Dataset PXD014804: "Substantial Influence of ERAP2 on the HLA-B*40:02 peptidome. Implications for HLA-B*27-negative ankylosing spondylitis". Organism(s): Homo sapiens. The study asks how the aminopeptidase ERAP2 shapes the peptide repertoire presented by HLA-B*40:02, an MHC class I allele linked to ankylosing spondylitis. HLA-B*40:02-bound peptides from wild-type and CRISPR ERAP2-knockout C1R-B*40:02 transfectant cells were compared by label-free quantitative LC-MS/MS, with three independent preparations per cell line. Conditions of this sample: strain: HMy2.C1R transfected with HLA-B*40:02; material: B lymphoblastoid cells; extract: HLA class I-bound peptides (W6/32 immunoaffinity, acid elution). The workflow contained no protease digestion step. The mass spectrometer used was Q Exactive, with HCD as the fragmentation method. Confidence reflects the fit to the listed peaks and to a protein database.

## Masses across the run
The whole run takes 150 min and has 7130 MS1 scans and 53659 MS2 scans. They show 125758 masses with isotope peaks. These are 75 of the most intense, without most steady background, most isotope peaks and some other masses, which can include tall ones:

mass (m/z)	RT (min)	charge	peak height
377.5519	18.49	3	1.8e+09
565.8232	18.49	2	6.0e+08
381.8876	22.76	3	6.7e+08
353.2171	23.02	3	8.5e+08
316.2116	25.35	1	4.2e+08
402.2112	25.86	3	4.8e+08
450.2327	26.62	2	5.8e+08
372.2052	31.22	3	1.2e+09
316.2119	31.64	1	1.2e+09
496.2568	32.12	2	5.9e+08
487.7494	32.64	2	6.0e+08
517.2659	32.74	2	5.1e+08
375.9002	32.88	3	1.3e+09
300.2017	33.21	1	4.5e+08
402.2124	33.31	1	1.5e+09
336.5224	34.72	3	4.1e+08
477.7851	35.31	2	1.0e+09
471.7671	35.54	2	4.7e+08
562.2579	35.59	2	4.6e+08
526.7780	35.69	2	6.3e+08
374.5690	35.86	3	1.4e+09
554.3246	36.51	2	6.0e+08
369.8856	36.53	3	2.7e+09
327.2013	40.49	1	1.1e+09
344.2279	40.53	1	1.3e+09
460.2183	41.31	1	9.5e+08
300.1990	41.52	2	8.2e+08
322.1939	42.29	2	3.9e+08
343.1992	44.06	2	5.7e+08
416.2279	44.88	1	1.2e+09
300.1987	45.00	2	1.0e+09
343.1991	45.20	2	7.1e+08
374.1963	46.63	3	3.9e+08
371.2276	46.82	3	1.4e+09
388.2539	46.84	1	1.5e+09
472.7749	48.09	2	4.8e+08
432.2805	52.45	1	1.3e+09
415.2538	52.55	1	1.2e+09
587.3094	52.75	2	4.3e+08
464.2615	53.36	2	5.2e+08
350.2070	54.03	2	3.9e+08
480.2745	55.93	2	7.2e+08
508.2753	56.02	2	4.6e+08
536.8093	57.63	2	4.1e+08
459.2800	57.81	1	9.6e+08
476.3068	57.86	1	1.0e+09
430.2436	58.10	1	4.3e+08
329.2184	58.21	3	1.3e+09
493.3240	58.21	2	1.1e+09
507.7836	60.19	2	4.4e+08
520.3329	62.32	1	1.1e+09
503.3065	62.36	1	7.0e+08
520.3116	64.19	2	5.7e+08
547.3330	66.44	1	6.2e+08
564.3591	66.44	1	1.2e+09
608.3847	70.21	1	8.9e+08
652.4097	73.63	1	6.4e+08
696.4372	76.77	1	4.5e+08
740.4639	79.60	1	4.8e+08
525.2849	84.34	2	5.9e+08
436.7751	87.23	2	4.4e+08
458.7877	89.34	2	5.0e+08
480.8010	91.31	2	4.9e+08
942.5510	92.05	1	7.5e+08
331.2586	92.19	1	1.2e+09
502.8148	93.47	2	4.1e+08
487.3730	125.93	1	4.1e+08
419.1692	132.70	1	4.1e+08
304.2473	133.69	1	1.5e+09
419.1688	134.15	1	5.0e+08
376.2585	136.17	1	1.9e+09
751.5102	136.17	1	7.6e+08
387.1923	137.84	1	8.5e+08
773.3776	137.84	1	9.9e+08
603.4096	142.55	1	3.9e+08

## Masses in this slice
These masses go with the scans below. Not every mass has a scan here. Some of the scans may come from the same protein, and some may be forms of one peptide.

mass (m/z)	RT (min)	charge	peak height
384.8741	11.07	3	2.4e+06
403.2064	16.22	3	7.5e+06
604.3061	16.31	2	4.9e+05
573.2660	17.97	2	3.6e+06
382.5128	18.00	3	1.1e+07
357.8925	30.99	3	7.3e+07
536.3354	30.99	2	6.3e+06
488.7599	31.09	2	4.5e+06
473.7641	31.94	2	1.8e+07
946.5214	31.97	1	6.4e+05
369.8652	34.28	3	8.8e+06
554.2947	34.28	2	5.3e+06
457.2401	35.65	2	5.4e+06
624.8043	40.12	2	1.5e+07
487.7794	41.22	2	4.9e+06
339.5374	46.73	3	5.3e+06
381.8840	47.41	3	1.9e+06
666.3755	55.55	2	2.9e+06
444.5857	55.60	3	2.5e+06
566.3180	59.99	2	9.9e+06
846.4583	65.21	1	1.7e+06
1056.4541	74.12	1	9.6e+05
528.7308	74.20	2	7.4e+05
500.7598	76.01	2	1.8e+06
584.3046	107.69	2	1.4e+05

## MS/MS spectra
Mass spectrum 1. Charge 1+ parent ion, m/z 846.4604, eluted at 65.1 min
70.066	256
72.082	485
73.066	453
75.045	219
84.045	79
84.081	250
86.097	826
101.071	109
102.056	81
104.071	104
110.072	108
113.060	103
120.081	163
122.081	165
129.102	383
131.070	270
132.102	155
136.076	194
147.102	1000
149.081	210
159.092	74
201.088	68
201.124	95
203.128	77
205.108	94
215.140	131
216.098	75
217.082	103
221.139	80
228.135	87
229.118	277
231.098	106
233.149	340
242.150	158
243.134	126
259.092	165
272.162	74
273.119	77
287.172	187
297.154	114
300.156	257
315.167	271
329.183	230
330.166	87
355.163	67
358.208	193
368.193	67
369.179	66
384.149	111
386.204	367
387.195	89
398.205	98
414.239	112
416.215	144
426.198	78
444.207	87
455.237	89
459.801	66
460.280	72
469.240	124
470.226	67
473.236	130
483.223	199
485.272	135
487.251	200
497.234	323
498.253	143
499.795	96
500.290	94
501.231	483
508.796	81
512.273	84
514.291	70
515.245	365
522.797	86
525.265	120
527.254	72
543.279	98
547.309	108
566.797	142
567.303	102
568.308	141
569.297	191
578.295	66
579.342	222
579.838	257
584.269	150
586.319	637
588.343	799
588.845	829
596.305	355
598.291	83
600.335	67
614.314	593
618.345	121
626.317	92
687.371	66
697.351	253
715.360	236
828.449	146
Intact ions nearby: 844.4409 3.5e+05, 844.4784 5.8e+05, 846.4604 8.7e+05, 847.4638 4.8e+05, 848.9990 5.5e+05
Candidate: VEASGGITL
Est. probability: 0.99
Lower-ranked matches: -
Protein: Nicotinate-nucleotide pyrophosphorylase [carboxylating] (QPRT, Q15274)
Ion assignments:
mz,ion
72.082,V immonium
84.045,E-H2O immonium
86.097,L/I immonium
102.056,E immonium
132.102,y1
201.124,a2
215.140,y2-H2O
216.098,int. ASG
228.135,int. GGI
229.118,b2
233.149,y2
272.162,a3
273.119,int. ASGG
300.156,b3
315.167,int. SGGI
329.183,int. GGIT
369.179,b4-H2O
416.215,a5
426.198,b5-H2O
444.207,b5
460.280,y5
473.236,a6
483.223,b6-H2O
501.231,b6
547.309,y6
586.319,a7
596.305,b7-H2O
600.335,y7-H2O
614.314,b7
618.345,y7
687.371,a8
697.351,b8-H2O
715.360,b8
828.449,precursor-H2O

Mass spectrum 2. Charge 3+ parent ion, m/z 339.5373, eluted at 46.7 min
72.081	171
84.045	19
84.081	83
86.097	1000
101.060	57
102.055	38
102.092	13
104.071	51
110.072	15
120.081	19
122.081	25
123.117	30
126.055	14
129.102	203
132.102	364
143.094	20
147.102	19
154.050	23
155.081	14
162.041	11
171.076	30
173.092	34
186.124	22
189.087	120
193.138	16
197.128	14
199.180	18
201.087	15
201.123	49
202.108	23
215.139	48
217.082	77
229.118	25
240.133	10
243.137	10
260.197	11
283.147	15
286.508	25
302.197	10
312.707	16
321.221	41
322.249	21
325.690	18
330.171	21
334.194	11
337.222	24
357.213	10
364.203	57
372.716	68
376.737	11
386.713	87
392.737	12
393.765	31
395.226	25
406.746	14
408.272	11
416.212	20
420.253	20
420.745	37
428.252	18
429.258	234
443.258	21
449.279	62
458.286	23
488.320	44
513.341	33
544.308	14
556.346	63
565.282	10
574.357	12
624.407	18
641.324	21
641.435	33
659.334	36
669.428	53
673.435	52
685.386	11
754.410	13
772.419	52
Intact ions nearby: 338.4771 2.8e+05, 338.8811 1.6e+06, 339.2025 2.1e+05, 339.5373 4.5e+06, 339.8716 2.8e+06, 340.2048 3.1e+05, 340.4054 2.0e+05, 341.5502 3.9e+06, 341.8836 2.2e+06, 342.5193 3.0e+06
Candidate: SEKAKDLIL
Est. probability: 0.99
Lower-ranked matches: -
Protein: Serine/threonine-protein kinase 38-like (STK38L, Q9Y2H1) (or a close relative)
Ion assignments:
mz,ion
84.045,E-H2O immonium
84.081,K-NH3 immonium
86.097,L/I immonium
102.055,E immonium
132.102,y1
173.092,b3^2+
189.087,a2
201.123,int. DL-CO
217.082,b2
229.118,int. DL
330.171,b6^2+
357.213,int. KDL
386.713,b7^2+
416.212,b4
428.252,int. AKDL
443.258,b8^2+
544.308,b5
641.324,b6-H2O
659.334,b6
754.410,b7-H2O
772.419,b7

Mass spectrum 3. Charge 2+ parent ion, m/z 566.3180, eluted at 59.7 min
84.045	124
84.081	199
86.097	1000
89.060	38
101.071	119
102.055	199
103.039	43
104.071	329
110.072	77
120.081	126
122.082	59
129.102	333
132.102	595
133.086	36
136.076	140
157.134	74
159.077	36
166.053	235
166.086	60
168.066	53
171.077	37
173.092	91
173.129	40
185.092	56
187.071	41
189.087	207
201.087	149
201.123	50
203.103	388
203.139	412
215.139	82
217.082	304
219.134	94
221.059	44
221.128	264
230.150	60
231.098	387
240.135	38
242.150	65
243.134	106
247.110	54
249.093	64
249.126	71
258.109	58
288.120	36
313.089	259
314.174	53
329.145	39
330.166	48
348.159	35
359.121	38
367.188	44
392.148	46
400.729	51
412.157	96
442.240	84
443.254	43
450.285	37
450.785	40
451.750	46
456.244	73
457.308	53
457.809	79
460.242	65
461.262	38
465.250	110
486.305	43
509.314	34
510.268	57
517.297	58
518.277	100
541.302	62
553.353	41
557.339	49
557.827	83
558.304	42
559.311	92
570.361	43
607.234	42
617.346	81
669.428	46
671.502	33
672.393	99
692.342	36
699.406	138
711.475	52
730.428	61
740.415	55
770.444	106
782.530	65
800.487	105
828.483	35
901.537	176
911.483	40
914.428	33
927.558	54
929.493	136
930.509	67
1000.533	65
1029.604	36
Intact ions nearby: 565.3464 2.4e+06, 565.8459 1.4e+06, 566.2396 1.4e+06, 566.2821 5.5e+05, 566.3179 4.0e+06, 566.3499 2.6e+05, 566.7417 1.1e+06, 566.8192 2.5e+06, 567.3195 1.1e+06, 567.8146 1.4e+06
Candidate: TETKVLQEAL
Est. probability: 0.99
Lower-ranked matches: -
Protein: Sperm-associated antigen 5 (SPAG5, Q96R06)
Ion assignments:
mz,ion
84.045,E-H2O immonium
84.081,K-NH3 immonium
86.097,L/I immonium
101.071,Q immonium
102.055,E immonium
132.102,y1
203.103,a2
203.139,y2
231.098,b2
314.174,y3-H2O
329.145,int. QEA
400.729,b7^2+
456.244,b8-H2O^2+
460.242,b4
465.250,b8^2+
541.302,b5-H2O
559.311,b5
672.393,b6
800.487,y7
901.537,y8
911.483,b8-H2O
929.493,b8
1000.533,b9
Probably co-isolated: AESLIVPVRM[Oxidation], 2+, precursor 565.82. Ions: y1 166.053, b2 201.087, b3 288.120, y4 518.277, y5 617.346, y6 730.428

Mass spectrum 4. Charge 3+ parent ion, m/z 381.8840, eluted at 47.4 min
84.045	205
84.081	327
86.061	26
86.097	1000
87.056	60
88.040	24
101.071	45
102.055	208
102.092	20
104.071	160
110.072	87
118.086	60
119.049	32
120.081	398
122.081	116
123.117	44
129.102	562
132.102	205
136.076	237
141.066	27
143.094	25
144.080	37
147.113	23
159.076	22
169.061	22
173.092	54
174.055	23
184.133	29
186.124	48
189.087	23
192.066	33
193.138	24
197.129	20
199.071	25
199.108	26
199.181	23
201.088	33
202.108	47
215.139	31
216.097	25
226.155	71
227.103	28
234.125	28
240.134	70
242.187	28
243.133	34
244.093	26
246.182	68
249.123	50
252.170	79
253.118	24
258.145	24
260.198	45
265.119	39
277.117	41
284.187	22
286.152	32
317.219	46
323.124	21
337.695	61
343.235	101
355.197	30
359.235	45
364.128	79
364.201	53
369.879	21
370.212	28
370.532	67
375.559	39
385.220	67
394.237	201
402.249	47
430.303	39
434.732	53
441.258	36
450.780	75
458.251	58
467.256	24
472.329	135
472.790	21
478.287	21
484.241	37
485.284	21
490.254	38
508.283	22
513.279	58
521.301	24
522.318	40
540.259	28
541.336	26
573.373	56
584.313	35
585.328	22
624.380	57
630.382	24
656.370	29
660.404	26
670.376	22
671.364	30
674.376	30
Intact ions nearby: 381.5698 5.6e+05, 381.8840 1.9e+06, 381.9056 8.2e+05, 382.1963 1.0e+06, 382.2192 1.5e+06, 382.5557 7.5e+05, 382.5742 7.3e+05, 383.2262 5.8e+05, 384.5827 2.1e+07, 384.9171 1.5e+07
Candidate: KEPESTLRAL
Est. probability: 0.99
Lower-ranked matches: -
Protein: RNA-binding protein 25 (RBM25, P49756)
Ion assignments:
mz,ion
84.045,E-H2O immonium
84.081,K-NH3 immonium
86.097,L/I immonium
102.055,E immonium
132.102,y1
240.134,b2-H2O
258.145,b2
355.197,b3
472.329,y4
484.241,b4
573.373,y5
660.404,y6

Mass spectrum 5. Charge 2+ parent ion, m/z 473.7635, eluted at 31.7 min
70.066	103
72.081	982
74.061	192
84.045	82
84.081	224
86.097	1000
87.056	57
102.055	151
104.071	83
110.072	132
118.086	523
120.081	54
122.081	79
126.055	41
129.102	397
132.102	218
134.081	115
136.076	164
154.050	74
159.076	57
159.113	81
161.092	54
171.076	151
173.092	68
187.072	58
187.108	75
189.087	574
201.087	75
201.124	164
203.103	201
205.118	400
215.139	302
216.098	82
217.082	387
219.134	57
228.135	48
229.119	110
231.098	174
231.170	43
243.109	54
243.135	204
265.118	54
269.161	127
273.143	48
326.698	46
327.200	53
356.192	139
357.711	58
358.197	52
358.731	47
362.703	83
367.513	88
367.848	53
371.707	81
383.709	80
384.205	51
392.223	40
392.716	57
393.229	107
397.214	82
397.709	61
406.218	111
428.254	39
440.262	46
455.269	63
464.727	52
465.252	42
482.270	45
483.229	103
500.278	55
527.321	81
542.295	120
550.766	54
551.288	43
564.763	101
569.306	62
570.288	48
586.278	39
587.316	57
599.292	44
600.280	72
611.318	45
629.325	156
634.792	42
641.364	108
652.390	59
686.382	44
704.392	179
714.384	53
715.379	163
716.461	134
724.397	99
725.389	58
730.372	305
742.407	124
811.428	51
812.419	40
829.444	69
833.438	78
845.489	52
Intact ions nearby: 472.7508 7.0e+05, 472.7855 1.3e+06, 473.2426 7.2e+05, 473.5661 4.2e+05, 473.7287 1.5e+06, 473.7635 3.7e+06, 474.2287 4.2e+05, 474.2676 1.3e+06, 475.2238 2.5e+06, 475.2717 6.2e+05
Candidate: LEKGVNTSV
Est. probability: 0.95
Lower-ranked matches: -
Protein: Sperm-associated antigen 5 (SPAG5, Q96R06)
Ion assignments:
mz,ion
72.081,V immonium
74.061,T immonium
84.045,E-H2O immonium
84.081,K-NH3 immonium
86.097,L/I immonium
87.056,N immonium
102.055,E immonium
118.086,y1
187.108,y2-H2O
205.118,y2
215.139,a2
243.135,b2
362.703,b7-H2O^2+
371.707,b7^2+
406.218,b8-H2O^2+
428.254,b4
465.252,precursor-NH3^2+
527.321,b5
641.364,b6
686.382,y7-H2O
704.392,y7
724.397,b7-H2O
725.389,b7-NH3
742.407,b7
811.428,b8-H2O
812.419,b8-NH3
829.444,b8
833.438,y8

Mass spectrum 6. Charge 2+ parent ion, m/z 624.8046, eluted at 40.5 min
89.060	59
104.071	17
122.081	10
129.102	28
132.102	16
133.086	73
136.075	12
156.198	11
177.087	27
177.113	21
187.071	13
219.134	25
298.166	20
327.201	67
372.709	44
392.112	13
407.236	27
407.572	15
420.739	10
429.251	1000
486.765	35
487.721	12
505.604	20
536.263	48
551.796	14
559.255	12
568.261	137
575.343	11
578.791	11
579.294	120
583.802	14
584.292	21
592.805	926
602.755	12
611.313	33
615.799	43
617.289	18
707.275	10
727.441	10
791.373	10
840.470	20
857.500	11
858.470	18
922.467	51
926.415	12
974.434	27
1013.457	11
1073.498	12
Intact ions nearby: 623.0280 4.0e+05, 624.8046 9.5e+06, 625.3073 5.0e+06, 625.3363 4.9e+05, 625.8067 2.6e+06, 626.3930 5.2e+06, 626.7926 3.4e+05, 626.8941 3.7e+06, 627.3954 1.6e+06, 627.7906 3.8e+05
Candidate: M[Oxidation]EDPRRAASSL
Est. probability: 0.90
Lower-ranked matches: -
Protein: POU domain class 2-associating factor 1 (POU2AF1, Q16633)
Ion assignments:
mz,ion
132.102,y1
219.134,y2
392.112,b3
420.739,y8-NH3^2+
429.251,y8^2+
486.765,y9^2+
559.255,b10^2+
592.805,precursor-CH4SO^2+
615.799,precursor-H2O^2+
840.470,y8-NH3
857.500,y8
926.415,b8-NH3

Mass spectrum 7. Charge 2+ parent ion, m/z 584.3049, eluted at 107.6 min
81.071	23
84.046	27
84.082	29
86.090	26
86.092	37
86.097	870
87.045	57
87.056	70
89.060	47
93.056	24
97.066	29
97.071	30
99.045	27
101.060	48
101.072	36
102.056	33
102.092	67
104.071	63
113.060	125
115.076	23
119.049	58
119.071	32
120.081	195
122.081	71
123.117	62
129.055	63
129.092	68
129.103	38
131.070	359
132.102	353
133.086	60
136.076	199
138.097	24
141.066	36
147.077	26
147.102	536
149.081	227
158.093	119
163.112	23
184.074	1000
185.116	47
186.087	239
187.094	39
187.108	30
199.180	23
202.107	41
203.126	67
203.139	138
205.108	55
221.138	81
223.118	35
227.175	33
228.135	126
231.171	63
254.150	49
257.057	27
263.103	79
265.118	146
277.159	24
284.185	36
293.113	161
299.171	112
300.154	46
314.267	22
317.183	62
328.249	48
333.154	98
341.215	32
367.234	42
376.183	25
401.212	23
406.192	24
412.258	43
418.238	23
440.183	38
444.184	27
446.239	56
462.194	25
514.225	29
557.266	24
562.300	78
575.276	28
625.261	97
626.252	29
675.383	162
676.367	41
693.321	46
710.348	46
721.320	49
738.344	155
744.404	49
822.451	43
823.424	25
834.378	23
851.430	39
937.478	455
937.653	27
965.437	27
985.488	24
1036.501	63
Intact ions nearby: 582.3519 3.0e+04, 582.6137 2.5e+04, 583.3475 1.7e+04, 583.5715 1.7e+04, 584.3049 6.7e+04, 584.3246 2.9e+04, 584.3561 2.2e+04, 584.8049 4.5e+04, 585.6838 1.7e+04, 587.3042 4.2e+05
Candidate: YEFGQIINAL
Est. probability: 0.99
Lower-ranked matches: -
Protein: Sperm-associated antigen 1 (SPAG1, Q07617)
Ion assignments:
mz,ion
84.046,E-H2O immonium
86.097,L/I immonium
87.056,N immonium
101.072,Q immonium
102.056,E immonium
120.081,F immonium
132.102,y1
136.076,Y immonium
203.139,y2
265.118,a2
293.113,b2
299.171,y3-H2O
300.154,y3-NH3
317.183,y3
333.154,int. FGQ
412.258,y4-H2O
440.183,b3
446.239,int. FGQI
625.261,b5
710.348,a6
721.320,b6-NH3
738.344,b6
851.430,b7
1036.501,b9

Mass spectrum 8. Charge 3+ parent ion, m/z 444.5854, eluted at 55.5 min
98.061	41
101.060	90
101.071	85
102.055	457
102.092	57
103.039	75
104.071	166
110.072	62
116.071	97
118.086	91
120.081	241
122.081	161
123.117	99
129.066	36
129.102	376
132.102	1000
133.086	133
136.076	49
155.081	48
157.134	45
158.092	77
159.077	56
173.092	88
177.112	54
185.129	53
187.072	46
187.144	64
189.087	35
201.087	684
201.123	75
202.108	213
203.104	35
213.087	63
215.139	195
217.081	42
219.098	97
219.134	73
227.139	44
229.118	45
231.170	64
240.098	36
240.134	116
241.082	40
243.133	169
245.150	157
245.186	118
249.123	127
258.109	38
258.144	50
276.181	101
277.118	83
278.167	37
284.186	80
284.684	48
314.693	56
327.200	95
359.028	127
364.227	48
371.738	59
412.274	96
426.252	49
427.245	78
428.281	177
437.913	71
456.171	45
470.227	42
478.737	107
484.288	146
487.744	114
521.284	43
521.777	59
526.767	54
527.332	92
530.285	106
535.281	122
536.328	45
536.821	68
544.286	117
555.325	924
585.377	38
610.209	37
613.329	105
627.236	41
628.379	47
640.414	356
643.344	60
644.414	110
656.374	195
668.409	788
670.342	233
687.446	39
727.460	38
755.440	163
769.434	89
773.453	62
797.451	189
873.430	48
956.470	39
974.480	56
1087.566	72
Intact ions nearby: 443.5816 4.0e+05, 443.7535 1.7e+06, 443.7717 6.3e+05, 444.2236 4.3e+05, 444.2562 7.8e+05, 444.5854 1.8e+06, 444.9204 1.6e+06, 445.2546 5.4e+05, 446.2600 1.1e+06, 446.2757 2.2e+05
Candidate: KEKTEQETLLL
Est. probability: 0.99
Lower-ranked matches: -
Protein: Sperm-associated antigen 5 (SPAG5, Q96R06)
Ion assignments:
mz,ion
101.071,Q immonium
102.055,E immonium
132.102,y1
240.134,b2-H2O
245.186,y2
258.144,b2
478.737,b8-H2O^2+
487.744,b8^2+
535.281,b9-H2O^2+
544.286,b9^2+
873.430,b7
956.470,b8-H2O
974.480,b8
1087.566,b9

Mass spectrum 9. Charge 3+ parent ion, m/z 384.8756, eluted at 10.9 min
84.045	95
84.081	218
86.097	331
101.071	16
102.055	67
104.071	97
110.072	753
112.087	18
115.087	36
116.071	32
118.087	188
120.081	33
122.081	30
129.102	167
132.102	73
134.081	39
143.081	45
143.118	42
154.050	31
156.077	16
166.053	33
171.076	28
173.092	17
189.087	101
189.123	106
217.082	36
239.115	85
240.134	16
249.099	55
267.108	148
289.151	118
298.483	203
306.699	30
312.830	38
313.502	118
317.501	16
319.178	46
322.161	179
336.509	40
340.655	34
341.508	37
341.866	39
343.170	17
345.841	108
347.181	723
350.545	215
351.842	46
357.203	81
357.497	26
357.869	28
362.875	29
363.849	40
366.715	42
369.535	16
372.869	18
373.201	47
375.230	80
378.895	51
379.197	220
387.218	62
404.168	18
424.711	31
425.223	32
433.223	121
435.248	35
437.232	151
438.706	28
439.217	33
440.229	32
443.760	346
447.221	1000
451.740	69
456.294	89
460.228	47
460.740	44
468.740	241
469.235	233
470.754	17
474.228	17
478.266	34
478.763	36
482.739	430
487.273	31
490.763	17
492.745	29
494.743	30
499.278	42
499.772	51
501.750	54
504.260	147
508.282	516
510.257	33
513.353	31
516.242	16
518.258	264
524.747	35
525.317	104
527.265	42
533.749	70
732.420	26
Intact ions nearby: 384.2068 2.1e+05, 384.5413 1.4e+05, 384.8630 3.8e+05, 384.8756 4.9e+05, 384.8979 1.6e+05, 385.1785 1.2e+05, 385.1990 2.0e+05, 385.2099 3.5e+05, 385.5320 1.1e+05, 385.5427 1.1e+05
Candidate: HEHHRPRAL
Est. probability: 0.99
Lower-ranked matches: -
Protein: Serine/threonine-protein kinase SIK3 (SIK3, Q9Y2K2)
Ion assignments:
mz,ion
84.045,E-H2O immonium
86.097,L/I immonium
102.055,E immonium
110.072,H immonium
112.087,R-NH3 immonium
132.102,y1
239.115,a2
249.099,b2-H2O
267.108,b2
306.699,y5^2+
340.655,b5-NH3^2+
366.715,y6-NH3^2+
375.230,y6^2+
379.197,precursor-NH3^3+
404.168,b3
435.248,y7-NH3^2+
443.760,y7^2+
456.294,y4
499.278,y8-H2O^2+
499.772,y8-NH3^2+
508.282,y8^2+
732.420,y6-NH3

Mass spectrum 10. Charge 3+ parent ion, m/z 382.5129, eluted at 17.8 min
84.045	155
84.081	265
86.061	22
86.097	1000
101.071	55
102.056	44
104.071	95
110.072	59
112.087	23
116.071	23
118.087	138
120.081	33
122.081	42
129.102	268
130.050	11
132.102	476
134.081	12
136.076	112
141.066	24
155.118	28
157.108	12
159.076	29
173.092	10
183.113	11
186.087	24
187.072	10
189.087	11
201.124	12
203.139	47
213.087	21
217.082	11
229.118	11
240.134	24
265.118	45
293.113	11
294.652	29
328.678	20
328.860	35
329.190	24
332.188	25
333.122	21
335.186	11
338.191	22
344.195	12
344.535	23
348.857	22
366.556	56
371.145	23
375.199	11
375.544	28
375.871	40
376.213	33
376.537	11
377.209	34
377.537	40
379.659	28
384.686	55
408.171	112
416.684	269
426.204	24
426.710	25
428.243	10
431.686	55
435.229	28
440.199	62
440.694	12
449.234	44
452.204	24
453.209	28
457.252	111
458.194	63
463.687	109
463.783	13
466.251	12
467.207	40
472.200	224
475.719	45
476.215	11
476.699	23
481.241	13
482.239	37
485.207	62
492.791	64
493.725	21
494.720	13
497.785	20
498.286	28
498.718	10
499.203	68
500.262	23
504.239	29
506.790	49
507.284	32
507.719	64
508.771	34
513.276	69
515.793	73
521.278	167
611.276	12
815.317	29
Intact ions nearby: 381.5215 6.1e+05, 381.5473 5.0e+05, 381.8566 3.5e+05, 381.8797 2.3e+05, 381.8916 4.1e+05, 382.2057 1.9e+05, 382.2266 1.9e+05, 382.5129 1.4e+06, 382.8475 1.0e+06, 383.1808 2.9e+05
Candidate: KESHEM[Oxidation]GQAL
Est. probability: 0.99
Lower-ranked matches: -
Protein: Sperm-associated antigen 5 (SPAG5, Q96R06)
Ion assignments:
mz,ion
84.045,E-H2O immonium
84.081,K-NH3 immonium
86.097,L/I immonium
101.071,Q immonium
102.056,E immonium
110.072,H immonium
132.102,y1
173.092,b3^2+
203.139,y2
240.134,b2-H2O
333.122,int. M[Oxidation]GQ
371.145,b6-NH3^2+
379.659,b6^2+
408.171,b7^2+
463.687,b8-NH3^2+
472.200,b8^2+
482.239,b4
498.718,b9-H2O^2+
499.203,b9-NH3^2+
507.719,b9^2+
611.276,b5

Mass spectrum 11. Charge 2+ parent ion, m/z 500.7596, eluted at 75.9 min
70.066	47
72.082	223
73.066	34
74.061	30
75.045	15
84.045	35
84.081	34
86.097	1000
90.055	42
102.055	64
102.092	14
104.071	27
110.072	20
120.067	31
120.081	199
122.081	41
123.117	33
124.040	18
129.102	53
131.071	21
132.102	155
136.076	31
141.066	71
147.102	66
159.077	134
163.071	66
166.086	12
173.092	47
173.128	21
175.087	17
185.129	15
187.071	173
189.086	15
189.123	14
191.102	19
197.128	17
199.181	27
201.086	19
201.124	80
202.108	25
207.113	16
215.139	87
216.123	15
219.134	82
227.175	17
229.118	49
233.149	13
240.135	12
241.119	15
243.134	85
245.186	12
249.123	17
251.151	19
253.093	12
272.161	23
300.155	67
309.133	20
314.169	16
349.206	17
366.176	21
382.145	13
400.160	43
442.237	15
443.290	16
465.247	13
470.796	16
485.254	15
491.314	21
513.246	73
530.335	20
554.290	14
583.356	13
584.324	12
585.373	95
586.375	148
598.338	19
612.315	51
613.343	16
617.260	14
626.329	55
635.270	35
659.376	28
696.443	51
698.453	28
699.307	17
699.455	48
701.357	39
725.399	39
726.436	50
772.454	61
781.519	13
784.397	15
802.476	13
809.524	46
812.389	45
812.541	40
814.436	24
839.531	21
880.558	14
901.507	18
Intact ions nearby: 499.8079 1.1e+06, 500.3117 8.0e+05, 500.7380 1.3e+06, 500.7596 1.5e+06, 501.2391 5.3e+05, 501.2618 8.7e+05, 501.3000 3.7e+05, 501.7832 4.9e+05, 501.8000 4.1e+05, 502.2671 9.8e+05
Candidate: GEIFDHLVA
Est. probability: 0.99
Lower-ranked matches: -
Protein: Serine/threonine-protein kinase SIK3 (SIK3, Q9Y2K2)
Ion assignments:
mz,ion
72.082,V immonium
84.045,E-H2O immonium
86.097,L/I immonium
90.055,y1
102.055,E immonium
110.072,H immonium
120.081,F immonium
159.077,a2
187.071,b2
189.123,y2
215.139,int. EI-CO
243.134,int. EI
251.151,int. HL
253.093,int. DH
272.161,a3
300.155,b3
366.176,int. DHL
400.160,int. FDH
465.247,int. DHLV
513.246,int. IFDH
554.290,y5
699.307,b6
701.357,y6
784.397,a7
812.389,b7
814.436,y7

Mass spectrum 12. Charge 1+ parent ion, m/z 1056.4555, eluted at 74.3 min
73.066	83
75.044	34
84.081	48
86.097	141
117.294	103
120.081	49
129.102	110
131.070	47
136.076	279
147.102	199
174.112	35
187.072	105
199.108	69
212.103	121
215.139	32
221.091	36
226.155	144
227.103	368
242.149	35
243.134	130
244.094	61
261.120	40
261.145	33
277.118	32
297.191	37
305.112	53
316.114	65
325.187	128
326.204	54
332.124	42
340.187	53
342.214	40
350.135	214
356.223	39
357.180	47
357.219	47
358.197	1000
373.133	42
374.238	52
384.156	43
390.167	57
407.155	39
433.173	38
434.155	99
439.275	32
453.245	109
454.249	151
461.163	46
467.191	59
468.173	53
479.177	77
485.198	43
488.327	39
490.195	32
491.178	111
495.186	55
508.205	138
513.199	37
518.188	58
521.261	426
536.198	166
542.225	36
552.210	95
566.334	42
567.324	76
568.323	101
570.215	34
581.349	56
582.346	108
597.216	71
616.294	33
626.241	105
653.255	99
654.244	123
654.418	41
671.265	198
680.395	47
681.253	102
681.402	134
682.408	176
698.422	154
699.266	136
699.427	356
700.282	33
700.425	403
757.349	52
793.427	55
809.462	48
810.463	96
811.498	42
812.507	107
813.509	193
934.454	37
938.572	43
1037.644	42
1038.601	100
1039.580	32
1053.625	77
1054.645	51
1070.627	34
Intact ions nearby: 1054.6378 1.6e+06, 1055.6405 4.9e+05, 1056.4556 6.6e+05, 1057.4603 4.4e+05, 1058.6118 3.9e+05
Candidate: GEEGYYPEL
Est. probability: 0.99
Lower-ranked matches: -
Protein: Sperm-associated antigen 1 (SPAG1, Q07617)
Ion assignments:
mz,ion
86.097,L/I immonium
136.076,Y immonium
187.072,b2
243.134,y2-H2O
261.145,y2
316.114,b3
332.124,int. EGY-H2O
340.187,y3-H2O
350.135,int. EGY
358.197,y3
373.133,b4
384.156,int. GYY
390.167,int. YPE
479.177,int. EEGY
508.205,a5
513.199,int. EGYY
518.188,b5-H2O
521.261,y4
536.198,b5
671.265,a6
681.253,b6-H2O
699.266,b6

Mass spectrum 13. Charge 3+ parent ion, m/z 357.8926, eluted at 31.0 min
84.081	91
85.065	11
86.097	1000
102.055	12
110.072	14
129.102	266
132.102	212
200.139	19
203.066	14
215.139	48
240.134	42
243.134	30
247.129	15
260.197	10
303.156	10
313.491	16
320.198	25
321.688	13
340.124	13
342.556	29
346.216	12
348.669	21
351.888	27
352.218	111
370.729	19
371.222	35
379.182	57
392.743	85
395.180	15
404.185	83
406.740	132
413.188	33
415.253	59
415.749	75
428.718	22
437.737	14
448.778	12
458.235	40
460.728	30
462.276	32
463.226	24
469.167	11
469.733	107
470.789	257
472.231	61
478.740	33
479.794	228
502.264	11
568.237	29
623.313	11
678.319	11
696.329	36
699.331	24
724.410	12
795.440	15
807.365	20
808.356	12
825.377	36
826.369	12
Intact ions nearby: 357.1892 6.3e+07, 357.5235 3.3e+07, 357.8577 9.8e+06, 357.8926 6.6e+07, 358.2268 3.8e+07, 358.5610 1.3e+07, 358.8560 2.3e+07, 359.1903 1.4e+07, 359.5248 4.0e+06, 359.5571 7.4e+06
Candidate: RERVTVAKL
Est. probability: 0.98
Lower-ranked matches: -
Protein: Serine/threonine-protein kinase 38-like (STK38L, Q9Y2H1)
Ion assignments:
mz,ion
84.081,K-NH3 immonium
86.097,L/I immonium
102.055,E immonium
132.102,y1
200.139,int. AK
260.197,y2
321.688,b5^2+
351.888,precursor-H2O^3+
352.218,precursor-NH3^3+
371.222,b6^2+
406.740,b7^2+
462.276,b8-NH3^2+
470.789,b8^2+
724.410,b6-NH3

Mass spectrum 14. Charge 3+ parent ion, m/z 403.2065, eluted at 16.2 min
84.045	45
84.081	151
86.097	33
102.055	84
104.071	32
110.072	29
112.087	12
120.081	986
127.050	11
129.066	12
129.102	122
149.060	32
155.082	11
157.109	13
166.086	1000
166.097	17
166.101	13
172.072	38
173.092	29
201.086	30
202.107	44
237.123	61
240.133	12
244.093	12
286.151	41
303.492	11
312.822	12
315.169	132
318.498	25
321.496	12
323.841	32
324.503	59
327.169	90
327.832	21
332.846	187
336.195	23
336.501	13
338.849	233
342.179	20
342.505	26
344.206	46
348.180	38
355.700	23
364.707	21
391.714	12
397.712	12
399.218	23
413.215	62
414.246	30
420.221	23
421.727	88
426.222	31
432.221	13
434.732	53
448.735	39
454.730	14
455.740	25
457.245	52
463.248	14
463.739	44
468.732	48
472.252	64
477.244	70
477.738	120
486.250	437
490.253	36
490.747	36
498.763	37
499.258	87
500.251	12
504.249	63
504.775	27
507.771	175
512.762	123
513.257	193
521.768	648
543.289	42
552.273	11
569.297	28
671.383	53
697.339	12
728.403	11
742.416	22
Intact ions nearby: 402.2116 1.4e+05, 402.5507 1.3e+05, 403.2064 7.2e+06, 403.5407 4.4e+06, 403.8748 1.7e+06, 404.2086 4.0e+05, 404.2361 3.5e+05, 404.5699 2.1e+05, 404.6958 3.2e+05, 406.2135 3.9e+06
Candidate: REKEKGNEAF
Est. probability: 0.99
Lower-ranked matches: -
Protein: Sperm-associated antigen 1 (SPAG1, Q07617)
Ion assignments:
mz,ion
84.045,E-H2O immonium
84.081,K-NH3 immonium
102.055,E immonium
112.087,R-NH3 immonium
120.081,F immonium
166.086,y1
172.072,int. GN
173.092,int. EA-CO
201.086,int. EA
237.123,y2
244.093,int. NE
286.151,b2
336.195,b5^2+
355.700,b6-H2O^2+
364.707,b6^2+
413.215,b7-NH3^2+
414.246,b3
421.727,b7^2+
477.244,b8-H2O^2+
477.738,b8-NH3^2+
486.250,b8^2+
512.762,b9-H2O^2+
513.257,b9-NH3^2+
521.768,b9^2+
543.289,b4
671.383,b5
728.403,b6

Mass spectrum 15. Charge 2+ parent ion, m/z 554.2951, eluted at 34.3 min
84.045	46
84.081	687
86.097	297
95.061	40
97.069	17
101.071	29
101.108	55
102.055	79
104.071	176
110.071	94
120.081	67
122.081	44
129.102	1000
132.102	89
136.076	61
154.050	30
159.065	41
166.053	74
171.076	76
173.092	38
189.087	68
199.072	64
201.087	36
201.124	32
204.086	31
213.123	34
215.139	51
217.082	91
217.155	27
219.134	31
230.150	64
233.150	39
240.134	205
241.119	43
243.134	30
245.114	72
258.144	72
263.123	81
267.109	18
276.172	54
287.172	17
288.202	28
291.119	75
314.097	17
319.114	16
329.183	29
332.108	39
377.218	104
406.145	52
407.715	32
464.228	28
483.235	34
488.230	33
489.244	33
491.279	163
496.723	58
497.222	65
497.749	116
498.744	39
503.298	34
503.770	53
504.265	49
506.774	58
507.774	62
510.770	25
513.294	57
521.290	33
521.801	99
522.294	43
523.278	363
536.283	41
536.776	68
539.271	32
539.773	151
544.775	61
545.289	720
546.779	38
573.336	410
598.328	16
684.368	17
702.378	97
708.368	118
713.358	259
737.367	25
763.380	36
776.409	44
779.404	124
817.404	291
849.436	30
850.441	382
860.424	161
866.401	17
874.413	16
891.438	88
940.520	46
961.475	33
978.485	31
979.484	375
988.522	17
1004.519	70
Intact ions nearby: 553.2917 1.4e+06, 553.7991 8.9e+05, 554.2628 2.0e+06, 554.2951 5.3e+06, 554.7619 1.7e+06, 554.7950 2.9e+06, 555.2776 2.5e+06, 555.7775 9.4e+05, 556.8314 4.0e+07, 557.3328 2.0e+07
Candidate: KEAAYQERL
Est. probability: 0.99
Lower-ranked matches: -
Protein: RNA-binding protein 25 (RBM25, P49756)
Ion assignments:
mz,ion
84.045,E-H2O immonium
84.081,K-NH3 immonium
86.097,L/I immonium
101.071,Q immonium
101.108,a1
102.055,E immonium
132.102,y1
136.076,Y immonium
230.150,a2
240.134,b2-H2O
241.119,b2-NH3
258.144,b2
288.202,y2
329.183,b3
545.289,precursor-H2O^2+
708.368,y5
779.404,y6
850.441,y7
961.475,y8-H2O
979.484,y8

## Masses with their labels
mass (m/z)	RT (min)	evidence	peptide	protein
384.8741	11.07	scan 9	HEHHRPRAL	SIK3
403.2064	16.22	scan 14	REKEKGNEAF	SPAG1
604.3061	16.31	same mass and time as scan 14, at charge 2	REKEKGNEAF	SPAG1
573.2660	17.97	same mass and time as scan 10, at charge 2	KESHEM[Oxidation]GQAL	SPAG5
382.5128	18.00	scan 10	KESHEM[Oxidation]GQAL	SPAG5
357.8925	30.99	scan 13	RERVTVAKL	STK38L
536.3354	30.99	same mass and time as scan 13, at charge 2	RERVTVAKL	STK38L
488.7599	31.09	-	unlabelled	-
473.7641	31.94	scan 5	LEKGVNTSV	SPAG5
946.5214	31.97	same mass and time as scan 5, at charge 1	LEKGVNTSV	SPAG5
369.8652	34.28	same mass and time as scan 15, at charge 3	KEAAYQERL	RBM25
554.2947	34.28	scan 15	KEAAYQERL	RBM25
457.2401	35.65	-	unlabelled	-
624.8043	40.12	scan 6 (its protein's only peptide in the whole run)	M[Oxidation]EDPRRAASSL	POU2AF1 (rests on one peptide)
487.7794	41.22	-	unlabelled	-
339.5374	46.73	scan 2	SEKAKDLIL	STK38L (or a close relative)
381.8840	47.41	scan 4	KEPESTLRAL	RBM25
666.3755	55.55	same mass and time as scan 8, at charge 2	KEKTEQETLLL	SPAG5
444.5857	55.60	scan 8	KEKTEQETLLL	SPAG5
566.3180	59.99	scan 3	TETKVLQEAL	SPAG5
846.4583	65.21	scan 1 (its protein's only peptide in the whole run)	VEASGGITL	QPRT (rests on one peptide)
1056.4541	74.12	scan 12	GEEGYYPEL	SPAG1
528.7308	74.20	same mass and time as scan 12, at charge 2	GEEGYYPEL	SPAG1
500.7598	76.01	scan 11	GEIFDHLVA	SIK3
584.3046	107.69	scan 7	YEFGQIINAL	SPAG1

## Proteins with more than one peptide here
- Scans 2 and 13: 2 peptides of Serine/threonine-protein kinase 38-like (STK38L, Q9Y2H1). These scans cover residues 18-26 and 351-359 of its 464 residues. 1 of the peptides could also come from a close relative.
- Scans 3, 5, 8 and 10: 4 peptides of Sperm-associated antigen 5 (SPAG5, Q96R06). These scans cover residues 346-354, 488-497, 893-903 and 1084-1093 of its 1193 residues.
- Scans 4 and 15: 2 peptides of RNA-binding protein 25 (RBM25, P49756). These scans cover residues 135-144 and 453-461 of its 843 residues.
- Scans 7, 12 and 14: 3 peptides of Sperm-associated antigen 1 (SPAG1, Q07617). These scans cover residues 49-57, 211-220 and 807-816 of its 926 residues.
- Scans 9 and 11: 2 peptides of Serine/threonine-protein kinase SIK3 (SIK3, Q9Y2K2). These scans cover residues 148-156 and 1204-1212 of its 1321 residues.